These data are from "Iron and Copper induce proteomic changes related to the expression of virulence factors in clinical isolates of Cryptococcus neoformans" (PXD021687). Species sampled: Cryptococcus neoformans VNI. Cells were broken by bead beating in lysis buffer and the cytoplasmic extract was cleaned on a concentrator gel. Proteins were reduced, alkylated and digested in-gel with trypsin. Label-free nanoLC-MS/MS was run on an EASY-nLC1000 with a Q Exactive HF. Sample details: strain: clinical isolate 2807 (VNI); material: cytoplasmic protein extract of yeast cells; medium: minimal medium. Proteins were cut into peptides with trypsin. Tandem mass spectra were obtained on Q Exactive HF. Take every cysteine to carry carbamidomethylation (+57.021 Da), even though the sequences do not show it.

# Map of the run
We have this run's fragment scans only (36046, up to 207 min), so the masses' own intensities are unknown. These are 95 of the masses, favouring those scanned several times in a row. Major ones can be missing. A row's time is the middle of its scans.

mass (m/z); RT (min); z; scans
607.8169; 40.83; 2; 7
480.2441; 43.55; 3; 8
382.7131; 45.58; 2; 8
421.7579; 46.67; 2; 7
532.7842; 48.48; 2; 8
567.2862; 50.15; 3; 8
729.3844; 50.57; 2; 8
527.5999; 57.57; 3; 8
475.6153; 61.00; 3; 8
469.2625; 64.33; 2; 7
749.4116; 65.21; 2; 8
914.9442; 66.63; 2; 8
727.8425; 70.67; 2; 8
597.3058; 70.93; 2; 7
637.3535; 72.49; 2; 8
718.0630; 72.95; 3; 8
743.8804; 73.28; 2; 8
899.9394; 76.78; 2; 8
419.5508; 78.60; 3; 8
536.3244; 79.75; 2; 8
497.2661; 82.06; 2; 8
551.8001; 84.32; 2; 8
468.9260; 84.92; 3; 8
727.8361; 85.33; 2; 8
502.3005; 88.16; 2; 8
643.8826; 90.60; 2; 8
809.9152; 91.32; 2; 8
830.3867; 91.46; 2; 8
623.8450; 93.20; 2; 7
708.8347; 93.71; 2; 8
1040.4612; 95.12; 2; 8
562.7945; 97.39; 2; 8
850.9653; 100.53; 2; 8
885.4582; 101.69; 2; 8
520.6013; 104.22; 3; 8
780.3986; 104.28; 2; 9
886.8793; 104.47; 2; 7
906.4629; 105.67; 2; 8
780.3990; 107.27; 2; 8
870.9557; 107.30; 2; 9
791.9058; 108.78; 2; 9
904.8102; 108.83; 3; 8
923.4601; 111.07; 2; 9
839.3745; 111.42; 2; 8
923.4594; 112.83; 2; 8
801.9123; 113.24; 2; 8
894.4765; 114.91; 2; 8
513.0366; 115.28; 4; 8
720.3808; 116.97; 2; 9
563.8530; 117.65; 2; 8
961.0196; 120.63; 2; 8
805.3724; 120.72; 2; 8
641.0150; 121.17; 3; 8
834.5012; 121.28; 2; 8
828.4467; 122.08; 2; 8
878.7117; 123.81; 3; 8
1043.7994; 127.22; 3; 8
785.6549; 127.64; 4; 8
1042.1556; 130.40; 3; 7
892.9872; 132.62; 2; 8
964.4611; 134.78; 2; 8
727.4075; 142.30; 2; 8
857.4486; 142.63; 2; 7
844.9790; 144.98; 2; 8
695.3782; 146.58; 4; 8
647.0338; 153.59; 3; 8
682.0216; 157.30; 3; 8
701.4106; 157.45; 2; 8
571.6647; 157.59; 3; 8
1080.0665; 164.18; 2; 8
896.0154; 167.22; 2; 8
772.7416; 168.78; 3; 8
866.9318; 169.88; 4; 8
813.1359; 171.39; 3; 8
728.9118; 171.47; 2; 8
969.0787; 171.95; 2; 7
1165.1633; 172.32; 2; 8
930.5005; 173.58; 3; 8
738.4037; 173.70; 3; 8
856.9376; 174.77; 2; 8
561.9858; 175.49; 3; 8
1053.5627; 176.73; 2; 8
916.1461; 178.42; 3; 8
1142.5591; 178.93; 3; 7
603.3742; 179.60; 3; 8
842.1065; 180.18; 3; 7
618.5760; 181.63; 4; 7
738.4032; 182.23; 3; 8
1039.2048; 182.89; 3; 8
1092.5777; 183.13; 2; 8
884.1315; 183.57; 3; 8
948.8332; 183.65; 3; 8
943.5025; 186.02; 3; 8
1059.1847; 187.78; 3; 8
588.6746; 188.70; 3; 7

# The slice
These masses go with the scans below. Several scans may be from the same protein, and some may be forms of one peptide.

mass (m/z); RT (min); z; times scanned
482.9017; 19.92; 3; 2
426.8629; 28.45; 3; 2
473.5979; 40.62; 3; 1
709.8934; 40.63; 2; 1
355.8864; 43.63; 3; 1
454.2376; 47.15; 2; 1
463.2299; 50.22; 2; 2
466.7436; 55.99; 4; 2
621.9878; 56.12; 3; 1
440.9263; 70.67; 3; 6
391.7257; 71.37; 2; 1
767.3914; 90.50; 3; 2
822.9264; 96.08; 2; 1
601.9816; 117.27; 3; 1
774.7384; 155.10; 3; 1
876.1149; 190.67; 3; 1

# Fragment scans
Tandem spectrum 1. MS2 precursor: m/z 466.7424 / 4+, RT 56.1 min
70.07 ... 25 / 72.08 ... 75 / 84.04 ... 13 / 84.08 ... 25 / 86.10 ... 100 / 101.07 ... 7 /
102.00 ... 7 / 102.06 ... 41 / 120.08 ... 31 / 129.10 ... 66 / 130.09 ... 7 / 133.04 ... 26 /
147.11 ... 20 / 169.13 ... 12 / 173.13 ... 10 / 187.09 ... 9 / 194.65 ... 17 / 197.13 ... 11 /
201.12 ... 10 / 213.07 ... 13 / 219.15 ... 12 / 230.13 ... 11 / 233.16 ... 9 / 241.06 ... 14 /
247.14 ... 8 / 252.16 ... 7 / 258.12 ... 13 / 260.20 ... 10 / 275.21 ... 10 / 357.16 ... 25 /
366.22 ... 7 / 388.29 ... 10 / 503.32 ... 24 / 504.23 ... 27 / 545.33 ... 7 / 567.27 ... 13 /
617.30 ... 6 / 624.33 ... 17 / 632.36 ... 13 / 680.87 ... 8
Top hit: CPVFLGSKEDVEDLKK
Reliability: confident
Protein: Fructose-1,6-bisphosphatase (CNAG_00057, J9VKH0)
Fragment matches:
* 86.10 = immonium L/I
* 72.08 = immonium V
* 129.10 = y1-18
* 102.06 = immonium E
* 120.08 = immonium F
* 504.23 = b4
* 133.04 = a1
* 70.07 = immonium P
* 357.16 = b3
* 84.08 = immonium K-17
* 503.32 = y4
* 147.11 = y1
* 624.33 = y11^2
* 194.65 = y3^2
* 567.27 = b10^2
* 632.36 = y5
* 84.04 = immonium E-18
* 169.13 = int PV-28
* 219.15 = int VF-28
* 197.13 = int PV
* 275.21 = y2
* 388.29 = y3
* 680.87 = y12^2
* 247.14 = int VF
* 130.09 = y1-17
* 252.16 = y4^2
* 366.22 = y6^2
* 617.30 = b5

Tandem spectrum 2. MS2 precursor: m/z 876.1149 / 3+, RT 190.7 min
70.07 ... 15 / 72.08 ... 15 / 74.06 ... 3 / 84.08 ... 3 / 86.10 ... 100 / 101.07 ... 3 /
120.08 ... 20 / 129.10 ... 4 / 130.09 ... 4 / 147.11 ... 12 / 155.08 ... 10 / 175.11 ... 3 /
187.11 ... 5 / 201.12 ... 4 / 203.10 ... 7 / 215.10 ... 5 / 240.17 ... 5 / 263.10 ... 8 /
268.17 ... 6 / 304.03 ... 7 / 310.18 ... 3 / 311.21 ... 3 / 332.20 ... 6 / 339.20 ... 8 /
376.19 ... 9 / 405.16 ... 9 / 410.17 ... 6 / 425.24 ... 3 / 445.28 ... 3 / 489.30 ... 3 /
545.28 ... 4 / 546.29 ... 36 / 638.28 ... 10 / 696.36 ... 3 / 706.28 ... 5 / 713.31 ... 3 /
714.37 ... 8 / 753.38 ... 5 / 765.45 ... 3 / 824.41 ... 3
Top hit: TTDSPLVDLFFDLAPGIASDQLYK
Reliability: probable
Protein: Uncharacterized protein (CNAG_01186, J9VKG9)
Fragment matches:
* 86.10 = immonium L/I
* 546.29 = y10^2
* 120.08 = immonium F
* 72.08 = immonium V
* 70.07 = immonium P
* 147.11 = y1
* 155.08 = int PG
* 376.19 = int DLF
* 405.16 = b4
* 714.37 = b7
* 263.10 = int FD
* 339.20 = int LAPG
* 203.10 = b2
* 268.17 = int PGI
* 410.17 = int FFD
* 187.11 = int VD-28
* 753.38 = y6
* 215.10 = int VD
* 130.09 = y1-17
* 129.10 = y1-18
* 425.24 = int PLVD
* 175.11 = a2
* 101.07 = immonium Q
* 696.36 = b7-18
* 74.06 = y1^2
* 824.41 = y7
* 84.08 = immonium K-17
* 310.18 = y2

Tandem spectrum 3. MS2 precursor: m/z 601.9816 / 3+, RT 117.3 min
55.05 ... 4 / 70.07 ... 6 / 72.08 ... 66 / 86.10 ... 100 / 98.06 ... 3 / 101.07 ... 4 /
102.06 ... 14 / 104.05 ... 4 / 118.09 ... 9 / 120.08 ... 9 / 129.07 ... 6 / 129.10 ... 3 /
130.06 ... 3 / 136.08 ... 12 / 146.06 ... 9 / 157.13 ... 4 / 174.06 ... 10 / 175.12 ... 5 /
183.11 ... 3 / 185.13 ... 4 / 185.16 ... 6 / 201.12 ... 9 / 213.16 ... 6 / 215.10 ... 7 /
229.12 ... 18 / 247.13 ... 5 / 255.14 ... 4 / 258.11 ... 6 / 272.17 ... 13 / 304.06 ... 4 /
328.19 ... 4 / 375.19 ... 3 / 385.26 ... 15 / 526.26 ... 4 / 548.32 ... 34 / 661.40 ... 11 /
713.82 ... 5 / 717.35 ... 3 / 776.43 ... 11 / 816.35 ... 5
Top hit: [+42.0106]-MENDKGVLVDLYIPR
Reliability: confident
Protein: 40S ribosomal protein S21 (CNAG_01300, J9VK51)
Fragment matches:
* 86.10 = immonium L/I
* 72.08 = immonium V
* 548.32 = y4
* 229.12 = int DL
* 385.26 = y3
* 102.06 = immonium E
* 272.17 = y2
* 136.08 = immonium Y
* 776.43 = y6
* 661.40 = y5
* 174.06 = b1
* 146.06 = a1
* 201.12 = int DL-28
* 215.10 = int VD
* 70.07 = immonium P
* 185.16 = int VL-28
* 213.16 = int VL
* 816.35 = b7
* 175.12 = y1
* 255.14 = y2-17
* 328.19 = int LVD
* 104.05 = immonium M

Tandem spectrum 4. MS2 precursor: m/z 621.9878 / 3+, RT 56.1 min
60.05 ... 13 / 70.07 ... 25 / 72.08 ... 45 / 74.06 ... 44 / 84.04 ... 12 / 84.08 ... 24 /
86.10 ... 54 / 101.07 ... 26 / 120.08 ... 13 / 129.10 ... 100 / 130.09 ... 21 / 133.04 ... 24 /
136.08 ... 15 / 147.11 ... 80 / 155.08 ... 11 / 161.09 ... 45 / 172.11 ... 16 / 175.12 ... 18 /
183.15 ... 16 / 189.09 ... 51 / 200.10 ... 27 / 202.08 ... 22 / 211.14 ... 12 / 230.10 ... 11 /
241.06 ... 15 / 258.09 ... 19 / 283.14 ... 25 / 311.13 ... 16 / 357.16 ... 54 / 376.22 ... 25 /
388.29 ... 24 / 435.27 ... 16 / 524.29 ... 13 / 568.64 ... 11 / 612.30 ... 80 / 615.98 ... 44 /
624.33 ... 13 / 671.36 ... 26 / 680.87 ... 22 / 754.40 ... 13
The same neutral mass as scan 1, in a different charge state and at about the same time. Shared peaks include that scan's b3, y1, y3, y11^2 and y12^2.
Top hit: CPVFLGSKEDVEDLKK
Reliability: probable
Protein: Fructose-1,6-bisphosphatase (CNAG_00057, J9VKH0)
Fragment matches:
* 129.10 = y1-18
* 147.11 = y1
* 357.16 = b3
* 86.10 = immonium L/I
* 72.08 = immonium V
* 74.06 = y1^2
* 615.98 = precursor-18^3
* 70.07 = immonium P
* 388.29 = y3
* 84.08 = immonium K-17
* 133.04 = a1
* 680.87 = y12^2
* 130.09 = y1-17
* 258.09 = b2
* 754.40 = y13^2
* 120.08 = immonium F
* 624.33 = y11^2
* 60.05 = immonium S
* 84.04 = immonium E-18
* 230.10 = a2
* 568.64 = y15^3

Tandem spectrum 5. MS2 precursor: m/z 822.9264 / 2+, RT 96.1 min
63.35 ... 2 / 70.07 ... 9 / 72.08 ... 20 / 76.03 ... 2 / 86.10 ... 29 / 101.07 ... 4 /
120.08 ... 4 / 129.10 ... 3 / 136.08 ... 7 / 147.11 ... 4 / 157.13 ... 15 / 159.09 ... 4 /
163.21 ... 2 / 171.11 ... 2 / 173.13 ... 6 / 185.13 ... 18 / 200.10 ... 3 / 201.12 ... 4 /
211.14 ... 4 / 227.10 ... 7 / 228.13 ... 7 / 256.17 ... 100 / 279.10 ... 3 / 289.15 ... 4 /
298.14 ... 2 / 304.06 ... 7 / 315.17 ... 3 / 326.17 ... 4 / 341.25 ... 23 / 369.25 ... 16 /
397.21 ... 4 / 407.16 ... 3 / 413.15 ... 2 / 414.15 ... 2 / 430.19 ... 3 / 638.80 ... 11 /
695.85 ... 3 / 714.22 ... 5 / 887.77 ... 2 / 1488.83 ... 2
Top hit: no peptide assigned

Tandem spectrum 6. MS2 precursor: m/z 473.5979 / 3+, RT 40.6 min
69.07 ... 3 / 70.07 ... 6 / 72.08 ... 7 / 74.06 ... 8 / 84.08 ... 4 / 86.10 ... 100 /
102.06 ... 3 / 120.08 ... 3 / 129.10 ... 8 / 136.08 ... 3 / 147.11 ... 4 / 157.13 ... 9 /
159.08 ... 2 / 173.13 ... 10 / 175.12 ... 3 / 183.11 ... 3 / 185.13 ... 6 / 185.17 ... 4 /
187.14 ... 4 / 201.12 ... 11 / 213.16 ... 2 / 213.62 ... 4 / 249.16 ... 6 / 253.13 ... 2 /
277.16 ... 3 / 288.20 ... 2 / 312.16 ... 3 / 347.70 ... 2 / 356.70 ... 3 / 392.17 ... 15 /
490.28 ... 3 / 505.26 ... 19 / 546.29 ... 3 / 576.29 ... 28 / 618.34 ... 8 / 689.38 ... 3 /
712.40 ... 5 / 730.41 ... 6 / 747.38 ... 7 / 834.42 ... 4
Top hit: AIKGSATTIAICGR
Reliability: probable
Protein: 40S ribosomal protein S21 (CNAG_01300, J9VK51)
Fragment matches:
* 86.10 = immonium L/I
* 576.29 = y5
* 505.26 = y4
* 392.17 = y3
* 157.13 = a2
* 74.06 = immonium T
* 730.41 = b8
* 185.13 = b2
* 712.40 = b8-18
* 84.08 = immonium K-17
* 175.12 = y1
* 689.38 = y6
* 356.70 = b8-18^2
* 253.13 = y4^2
* 159.08 = int SA

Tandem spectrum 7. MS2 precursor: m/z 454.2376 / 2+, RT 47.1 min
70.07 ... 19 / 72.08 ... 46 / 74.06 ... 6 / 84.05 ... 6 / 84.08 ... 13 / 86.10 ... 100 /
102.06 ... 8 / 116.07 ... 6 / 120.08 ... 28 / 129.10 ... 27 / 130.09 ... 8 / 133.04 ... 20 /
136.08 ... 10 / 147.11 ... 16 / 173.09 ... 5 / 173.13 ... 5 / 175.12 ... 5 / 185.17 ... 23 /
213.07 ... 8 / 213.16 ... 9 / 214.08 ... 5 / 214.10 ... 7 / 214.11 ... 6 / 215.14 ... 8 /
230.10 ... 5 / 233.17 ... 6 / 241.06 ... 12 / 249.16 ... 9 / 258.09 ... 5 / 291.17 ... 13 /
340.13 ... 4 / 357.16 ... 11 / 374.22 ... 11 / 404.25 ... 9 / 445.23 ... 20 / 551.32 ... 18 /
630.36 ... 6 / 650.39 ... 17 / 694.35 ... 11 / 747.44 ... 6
Against scan 4, this peptide measures about 956.48 Da lighter. Shared peaks include that scan's b2, b3 and y1.
Top hit: CPVFLGSK
Reliability: confident
Protein: Fructose-1,6-bisphosphatase (CNAG_00057, J9VKH0)
Fragment matches:
* 86.10 = immonium L/I
* 72.08 = immonium V
* 120.08 = immonium F
* 129.10 = y1-18
* 133.04 = a1
* 445.23 = precursor-18^2
* 70.07 = immonium P
* 551.32 = y5
* 650.39 = y6
* 147.11 = y1
* 291.17 = y3
* 84.08 = immonium K-17
* 374.22 = y7^2
* 357.16 = b3
* 404.25 = y4
* 130.09 = y1-17
* 747.44 = y7
* 258.09 = b2
* 230.10 = a2

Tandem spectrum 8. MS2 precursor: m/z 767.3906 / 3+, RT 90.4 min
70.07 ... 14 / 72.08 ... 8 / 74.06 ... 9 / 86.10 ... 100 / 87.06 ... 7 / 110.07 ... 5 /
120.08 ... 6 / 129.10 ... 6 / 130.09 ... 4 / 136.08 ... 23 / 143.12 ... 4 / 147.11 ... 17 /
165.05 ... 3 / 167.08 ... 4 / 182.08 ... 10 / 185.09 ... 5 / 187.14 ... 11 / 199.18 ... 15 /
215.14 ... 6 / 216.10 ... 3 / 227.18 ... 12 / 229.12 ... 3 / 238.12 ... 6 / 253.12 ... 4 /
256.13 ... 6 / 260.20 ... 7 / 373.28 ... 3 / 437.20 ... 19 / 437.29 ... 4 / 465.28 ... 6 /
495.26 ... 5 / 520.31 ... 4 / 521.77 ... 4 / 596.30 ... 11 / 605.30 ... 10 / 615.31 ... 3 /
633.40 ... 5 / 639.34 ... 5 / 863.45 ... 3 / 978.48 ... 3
Top hit: none found

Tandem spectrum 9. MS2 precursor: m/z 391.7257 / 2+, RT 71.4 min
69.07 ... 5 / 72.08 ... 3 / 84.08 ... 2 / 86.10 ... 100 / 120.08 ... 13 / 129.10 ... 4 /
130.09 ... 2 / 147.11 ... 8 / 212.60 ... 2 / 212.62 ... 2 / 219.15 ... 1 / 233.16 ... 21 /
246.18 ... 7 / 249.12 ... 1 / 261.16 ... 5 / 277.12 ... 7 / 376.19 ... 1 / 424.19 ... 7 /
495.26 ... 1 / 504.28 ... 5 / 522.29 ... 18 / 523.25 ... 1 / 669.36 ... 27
Top hit: not identified

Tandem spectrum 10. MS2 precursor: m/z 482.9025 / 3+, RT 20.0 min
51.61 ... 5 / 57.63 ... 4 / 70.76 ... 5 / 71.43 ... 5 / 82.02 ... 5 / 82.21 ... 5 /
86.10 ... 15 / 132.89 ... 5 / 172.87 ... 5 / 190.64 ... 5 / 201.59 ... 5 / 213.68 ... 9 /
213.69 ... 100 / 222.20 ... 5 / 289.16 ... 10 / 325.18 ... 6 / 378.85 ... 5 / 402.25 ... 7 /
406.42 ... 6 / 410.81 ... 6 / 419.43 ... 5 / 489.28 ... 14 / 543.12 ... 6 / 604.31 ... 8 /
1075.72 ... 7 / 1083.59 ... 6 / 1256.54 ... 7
Top hit: IRAQGDSDDSINR
Reliability: probable
Protein: 40S ribosomal protein S21 (CNAG_01300, J9VK51)
Fragment matches:
* 86.10 = immonium L/I
* 489.28 = y4
* 289.16 = y2
* 604.31 = y5
* 402.25 = y3

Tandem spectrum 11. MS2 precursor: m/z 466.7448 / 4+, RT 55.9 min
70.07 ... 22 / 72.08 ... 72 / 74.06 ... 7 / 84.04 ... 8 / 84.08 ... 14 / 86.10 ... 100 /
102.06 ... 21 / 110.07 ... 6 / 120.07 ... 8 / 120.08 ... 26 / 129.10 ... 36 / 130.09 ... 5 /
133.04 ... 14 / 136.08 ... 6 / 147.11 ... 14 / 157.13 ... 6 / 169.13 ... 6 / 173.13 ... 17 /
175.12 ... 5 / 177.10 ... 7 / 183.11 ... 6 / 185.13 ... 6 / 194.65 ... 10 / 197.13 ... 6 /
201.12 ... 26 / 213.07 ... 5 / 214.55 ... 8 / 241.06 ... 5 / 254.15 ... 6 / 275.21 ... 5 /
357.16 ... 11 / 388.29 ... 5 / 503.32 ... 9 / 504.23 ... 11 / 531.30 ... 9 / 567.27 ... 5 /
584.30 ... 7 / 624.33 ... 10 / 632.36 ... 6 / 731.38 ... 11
The same neutral mass as scan 4, at another charge and at about the same time. Shared peaks include that scan's b3, y1, y1^2, y3 and y11^2.
Top hit: CPVFLGSKEDVEDLKK
Reliability: confident
Protein: Fructose-1,6-bisphosphatase (CNAG_00057, J9VKH0)
Fragment matches:
* 86.10 = immonium L/I
* 72.08 = immonium V
* 129.10 = y1-18
* 120.08 = immonium F
* 70.07 = immonium P
* 102.06 = immonium E
* 133.04 = a1
* 84.08 = immonium K-17
* 147.11 = y1
* 504.23 = b4
* 357.16 = b3
* 194.65 = y3^2
* 624.33 = y11^2
* 503.32 = y4
* 84.04 = immonium E-18
* 74.06 = y1^2
* 169.13 = int PV-28
* 632.36 = y5
* 197.13 = int PV
* 567.27 = b10^2
* 388.29 = y3
* 275.21 = y2
* 130.09 = y1-17

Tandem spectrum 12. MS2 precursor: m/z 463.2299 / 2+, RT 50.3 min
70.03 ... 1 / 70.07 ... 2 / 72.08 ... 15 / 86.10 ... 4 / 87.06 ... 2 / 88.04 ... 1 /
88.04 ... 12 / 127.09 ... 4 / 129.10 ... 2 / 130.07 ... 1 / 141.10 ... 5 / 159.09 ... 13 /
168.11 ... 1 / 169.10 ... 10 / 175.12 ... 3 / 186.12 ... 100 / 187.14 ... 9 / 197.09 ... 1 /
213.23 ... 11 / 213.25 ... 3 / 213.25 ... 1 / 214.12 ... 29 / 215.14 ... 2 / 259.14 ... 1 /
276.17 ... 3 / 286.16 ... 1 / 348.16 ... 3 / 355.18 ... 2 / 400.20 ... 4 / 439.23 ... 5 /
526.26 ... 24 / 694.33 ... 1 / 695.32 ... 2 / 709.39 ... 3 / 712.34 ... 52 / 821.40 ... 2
Top hit: NVWSYTR
Reliability: confident
Protein: 40S ribosomal protein S21 (CNAG_01300, J9VK51)
Fragment matches:
* 186.12 = a2
* 712.34 = y5
* 214.12 = b2
* 526.26 = y4
* 72.08 = immonium V
* 159.09 = immonium W
* 439.23 = y3
* 400.20 = b3
* 175.12 = y1
* 348.16 = y5-17^2
* 276.17 = y2
* 695.32 = y5-17
* 87.06 = a1
* 197.09 = b2-17
* 694.33 = y5-18
* 259.14 = y2-17
* 286.16 = int VW

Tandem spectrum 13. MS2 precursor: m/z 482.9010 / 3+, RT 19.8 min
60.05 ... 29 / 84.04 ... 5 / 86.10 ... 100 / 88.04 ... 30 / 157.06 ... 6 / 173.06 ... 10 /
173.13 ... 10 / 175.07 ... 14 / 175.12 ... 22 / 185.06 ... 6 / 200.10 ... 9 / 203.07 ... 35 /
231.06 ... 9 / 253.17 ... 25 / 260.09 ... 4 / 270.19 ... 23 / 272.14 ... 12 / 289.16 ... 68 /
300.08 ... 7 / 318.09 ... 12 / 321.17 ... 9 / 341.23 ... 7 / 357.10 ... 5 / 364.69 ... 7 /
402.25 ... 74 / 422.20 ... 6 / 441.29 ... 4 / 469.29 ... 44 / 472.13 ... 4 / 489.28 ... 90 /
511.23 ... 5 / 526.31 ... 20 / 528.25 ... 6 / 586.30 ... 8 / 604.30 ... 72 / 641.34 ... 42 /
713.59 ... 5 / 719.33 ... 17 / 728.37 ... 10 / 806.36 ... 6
The same precursor as scan 10 and at about the same time. Shared peaks include that scan's y2, y3, y4 and y5.
Top hit: IRAQGDSDDSINR
Reliability: confident
Protein: 40S ribosomal protein S21 (CNAG_01300, J9VK51)
Fragment matches:
* 86.10 = immonium L/I
* 489.28 = y4
* 402.25 = y3
* 604.30 = y5
* 289.16 = y2
* 469.29 = b4
* 641.34 = b6
* 203.07 = int DS
* 88.04 = immonium D
* 60.05 = immonium S
* 253.17 = b2-17
* 270.19 = b2
* 175.12 = y1
* 526.31 = b5
* 719.33 = y6
* 175.07 = int DS-28
* 272.14 = y2-17
* 318.09 = int DSD
* 728.37 = b7
* 173.06 = int GD
* 321.17 = b6^2
* 200.10 = int AQ
* 231.06 = int DD
* 586.30 = y5-18
* 364.69 = b7^2
* 300.08 = int DSD-18
* 341.23 = b3
* 185.06 = int DS-18
* 422.20 = b8^2
* 806.36 = y7
* 84.04 = immonium Q-17
* 260.09 = int GDS
* 441.29 = a4

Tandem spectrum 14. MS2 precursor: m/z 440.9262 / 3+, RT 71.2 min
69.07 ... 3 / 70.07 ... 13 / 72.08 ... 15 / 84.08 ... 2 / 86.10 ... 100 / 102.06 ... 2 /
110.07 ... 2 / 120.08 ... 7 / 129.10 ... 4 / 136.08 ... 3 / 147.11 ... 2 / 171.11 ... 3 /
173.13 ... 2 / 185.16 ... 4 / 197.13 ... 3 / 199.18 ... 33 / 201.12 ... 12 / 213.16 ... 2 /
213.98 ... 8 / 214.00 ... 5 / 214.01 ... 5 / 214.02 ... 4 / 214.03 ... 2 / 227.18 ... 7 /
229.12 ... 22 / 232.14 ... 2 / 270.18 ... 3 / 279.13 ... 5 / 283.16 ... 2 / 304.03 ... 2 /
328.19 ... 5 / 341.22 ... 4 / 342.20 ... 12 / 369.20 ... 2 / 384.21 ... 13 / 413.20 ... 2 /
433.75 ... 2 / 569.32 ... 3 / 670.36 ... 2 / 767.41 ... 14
Top hit: ILDIVPTSIHGR
Reliability: confident
Protein: Fructose-1,6-bisphosphatase (CNAG_00057, J9VKH0)
Fragment matches:
* 86.10 = immonium L/I
* 199.18 = a2
* 229.12 = int LD
* 72.08 = immonium V
* 767.41 = y7
* 70.07 = immonium P
* 384.21 = y7^2
* 342.20 = b3
* 201.12 = int SI
* 227.18 = b2
* 328.19 = int DIV
* 185.16 = int IV-28
* 569.32 = y5
* 197.13 = int VP
* 110.07 = immonium H
* 213.16 = int IV
* 670.36 = y6
* 232.14 = y2
* 369.20 = y3
* 433.75 = y8^2
* 173.13 = int SI-28

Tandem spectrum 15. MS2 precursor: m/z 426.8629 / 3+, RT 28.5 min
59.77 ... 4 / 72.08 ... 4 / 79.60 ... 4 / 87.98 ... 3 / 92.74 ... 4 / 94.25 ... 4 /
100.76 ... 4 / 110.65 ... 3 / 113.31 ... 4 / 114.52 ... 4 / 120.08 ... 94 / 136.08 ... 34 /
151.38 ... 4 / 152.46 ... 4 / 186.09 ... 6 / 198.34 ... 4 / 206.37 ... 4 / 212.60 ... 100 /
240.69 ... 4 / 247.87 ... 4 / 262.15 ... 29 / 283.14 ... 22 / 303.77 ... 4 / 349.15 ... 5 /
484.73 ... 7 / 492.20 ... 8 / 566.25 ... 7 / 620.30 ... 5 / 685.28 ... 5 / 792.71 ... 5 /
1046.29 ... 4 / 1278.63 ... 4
Top hit: FYANYKDDSR
Reliability: confident
Protein: Fructose-1,6-bisphosphatase (CNAG_00057, J9VKH0)
Fragment matches:
* 120.08 = immonium F
* 136.08 = immonium Y
* 262.15 = y2
* 283.14 = a2
* 492.20 = y4
* 566.25 = y9^2
* 484.73 = y8^2
* 186.09 = int AN
* 349.15 = int YAN
* 620.30 = y5

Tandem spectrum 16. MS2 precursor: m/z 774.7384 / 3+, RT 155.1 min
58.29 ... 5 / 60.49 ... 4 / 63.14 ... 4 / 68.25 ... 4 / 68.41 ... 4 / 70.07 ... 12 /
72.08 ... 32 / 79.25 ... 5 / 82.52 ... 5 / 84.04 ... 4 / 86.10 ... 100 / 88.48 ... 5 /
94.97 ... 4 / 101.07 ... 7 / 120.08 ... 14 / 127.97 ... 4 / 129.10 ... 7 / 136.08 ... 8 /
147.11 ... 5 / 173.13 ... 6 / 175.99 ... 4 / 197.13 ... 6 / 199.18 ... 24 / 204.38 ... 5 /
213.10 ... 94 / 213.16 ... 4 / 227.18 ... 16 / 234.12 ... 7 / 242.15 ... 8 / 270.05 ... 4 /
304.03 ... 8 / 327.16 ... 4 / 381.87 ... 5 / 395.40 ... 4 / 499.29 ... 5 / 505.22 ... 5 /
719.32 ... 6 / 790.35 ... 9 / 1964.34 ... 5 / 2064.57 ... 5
Top hit: LITAQDHASIQLQIADVDADGK
Reliability: possible
Protein: 40S ribosomal protein S21 (CNAG_01300, J9VK51), if the peptide is right
Fragment matches:
* 86.10 = immonium L/I
* 72.08 = immonium V
* 199.18 = a2
* 227.18 = b2
* 790.35 = y8
* 242.15 = int IQ
* 101.07 = immonium Q
* 129.10 = y1-18
* 719.32 = y7
* 147.11 = y1
* 505.22 = y5
* 84.04 = immonium Q-17

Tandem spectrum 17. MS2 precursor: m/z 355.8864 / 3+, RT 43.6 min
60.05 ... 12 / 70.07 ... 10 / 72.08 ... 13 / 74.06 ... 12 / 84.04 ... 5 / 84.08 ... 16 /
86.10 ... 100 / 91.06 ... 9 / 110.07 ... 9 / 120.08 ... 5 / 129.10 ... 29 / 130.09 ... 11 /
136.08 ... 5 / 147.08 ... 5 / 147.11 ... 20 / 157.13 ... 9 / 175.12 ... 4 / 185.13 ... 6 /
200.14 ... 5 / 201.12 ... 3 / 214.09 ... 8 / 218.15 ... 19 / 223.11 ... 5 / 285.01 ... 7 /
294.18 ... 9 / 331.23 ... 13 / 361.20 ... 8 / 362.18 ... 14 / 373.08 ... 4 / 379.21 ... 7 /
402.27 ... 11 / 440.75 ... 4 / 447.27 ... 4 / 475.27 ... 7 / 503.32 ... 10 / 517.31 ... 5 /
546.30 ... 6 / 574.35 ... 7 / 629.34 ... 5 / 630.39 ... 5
Top hit: QLHIATALAK
Reliability: confident
Protein: Uncharacterized protein (CNAG_01186, J9VKG9)
Fragment matches:
* 86.10 = immonium L/I
* 129.10 = y1-18
* 147.11 = y1
* 218.15 = y2
* 84.08 = immonium K-17
* 362.18 = b3-17
* 331.23 = y3
* 74.06 = y1^2
* 130.09 = y1-17
* 402.27 = y4
* 503.32 = y5
* 157.13 = int IA-28
* 110.07 = immonium H
* 361.20 = b3-18
* 379.21 = b3
* 475.27 = b4-17
* 574.35 = y6
* 546.30 = b5-17
* 185.13 = int IA
* 84.04 = immonium Q-17
* 200.14 = y2-18
* 201.12 = y2-17

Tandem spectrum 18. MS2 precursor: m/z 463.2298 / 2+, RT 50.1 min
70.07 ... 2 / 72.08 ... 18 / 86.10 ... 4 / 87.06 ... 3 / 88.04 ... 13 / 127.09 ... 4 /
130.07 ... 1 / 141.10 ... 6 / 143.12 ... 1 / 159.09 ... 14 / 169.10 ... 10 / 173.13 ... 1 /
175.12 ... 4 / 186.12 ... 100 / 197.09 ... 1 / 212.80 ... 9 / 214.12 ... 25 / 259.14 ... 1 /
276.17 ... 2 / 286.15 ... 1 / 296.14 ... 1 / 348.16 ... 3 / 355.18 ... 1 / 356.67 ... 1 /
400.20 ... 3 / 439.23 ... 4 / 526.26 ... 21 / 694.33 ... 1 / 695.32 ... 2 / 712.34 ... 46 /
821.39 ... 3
The same precursor as scan 12 and at about the same time. The peaks in common include scan 12's b2, b3, y1, y2, y3, y4 and y5.
Top hit: NVWSYTR
Reliability: confident
Protein: 40S ribosomal protein S21 (CNAG_01300, J9VK51)
Fragment matches:
* 186.12 = a2
* 712.34 = y5
* 214.12 = b2
* 526.26 = y4
* 72.08 = immonium V
* 159.09 = immonium W
* 439.23 = y3
* 175.12 = y1
* 400.20 = b3
* 348.16 = y5-17^2
* 87.06 = a1
* 276.17 = y2
* 695.32 = y5-17
* 197.09 = b2-17
* 356.67 = y5^2
* 694.33 = y5-18
* 286.15 = int VW
* 259.14 = y2-17

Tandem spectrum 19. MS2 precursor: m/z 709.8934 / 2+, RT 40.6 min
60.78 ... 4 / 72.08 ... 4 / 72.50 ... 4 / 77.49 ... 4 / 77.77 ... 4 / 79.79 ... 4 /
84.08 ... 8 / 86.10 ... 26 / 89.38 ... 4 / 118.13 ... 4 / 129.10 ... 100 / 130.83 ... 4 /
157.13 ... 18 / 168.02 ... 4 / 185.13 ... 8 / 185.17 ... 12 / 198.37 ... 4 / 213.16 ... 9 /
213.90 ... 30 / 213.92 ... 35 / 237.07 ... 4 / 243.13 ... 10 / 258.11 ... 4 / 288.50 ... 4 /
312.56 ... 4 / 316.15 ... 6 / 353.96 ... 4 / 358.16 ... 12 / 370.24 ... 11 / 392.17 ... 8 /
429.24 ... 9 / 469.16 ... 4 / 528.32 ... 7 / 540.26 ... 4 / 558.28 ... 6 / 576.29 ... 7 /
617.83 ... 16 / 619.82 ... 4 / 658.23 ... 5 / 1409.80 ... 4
The same neutral mass as scan 6, at another charge and at about the same time. The peaks in common include that scan's b2, y3 and y5.
Top hit: AIKGSATTIAICGR
Reliability: probable
Protein: 40S ribosomal protein S21 (CNAG_01300, J9VK51)
Fragment matches:
* 86.10 = immonium L/I
* 157.13 = a2
* 617.83 = y12^2
* 370.24 = b4
* 392.17 = y3
* 185.13 = b2
* 84.08 = immonium K-17
* 528.32 = b6
* 576.29 = y5

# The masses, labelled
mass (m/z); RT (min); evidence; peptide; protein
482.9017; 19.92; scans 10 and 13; IRAQGDSDDSINR; 40S ribosomal protein S21 (J9VK51)
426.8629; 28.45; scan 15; FYANYKDDSR; Fructose-1,6-bisphosphatase (J9VKH0)
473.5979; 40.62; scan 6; AIKGSATTIAICGR; 40S ribosomal protein S21 (J9VK51)
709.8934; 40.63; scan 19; AIKGSATTIAICGR; 40S ribosomal protein S21 (J9VK51)
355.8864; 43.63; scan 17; QLHIATALAK; Uncharacterized protein (J9VKG9)
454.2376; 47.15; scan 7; CPVFLGSK; Fructose-1,6-bisphosphatase (J9VKH0)
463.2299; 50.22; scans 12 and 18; NVWSYTR; 40S ribosomal protein S21 (J9VK51)
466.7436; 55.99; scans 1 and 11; CPVFLGSKEDVEDLKK; Fructose-1,6-bisphosphatase (J9VKH0)
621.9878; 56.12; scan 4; CPVFLGSKEDVEDLKK; Fructose-1,6-bisphosphatase (J9VKH0)
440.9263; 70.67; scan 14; ILDIVPTSIHGR; Fructose-1,6-bisphosphatase (J9VKH0)
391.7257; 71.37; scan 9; no label; -
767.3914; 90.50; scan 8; no label; -
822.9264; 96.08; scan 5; no label; -
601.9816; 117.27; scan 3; [+42.0106]-MENDKGVLVDLYIPR; 40S ribosomal protein S21 (J9VK51)
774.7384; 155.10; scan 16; LITAQDHASIQLQIADVDADGK (uncertain); 40S ribosomal protein S21 (J9VK51), if the peptide is right
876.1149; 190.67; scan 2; TTDSPLVDLFFDLAPGIASDQLYK; Uncharacterized protein (J9VKG9)

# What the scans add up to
- Scans 1, 4, 7, 11, 14 and 15: 4 peptides of Fructose-1,6-bisphosphatase (CNAG_00057, J9VKH0). These scans cover residues 311-348 of its 350 residues.
- Scans 2 and 17: 2 peptides of Uncharacterized protein (CNAG_01186, J9VKG9). These scans cover residues 78-101 and 383-392 of its 759 residues.
- Scans 3, 6, 10, 12, 13, 18 and 19: 4 peptides of 40S ribosomal protein S21 (CNAG_01300, J9VK51). These scans cover residues 1-15, 45-71 and 81-87 of its 87 residues. Scan 16 may belong here too.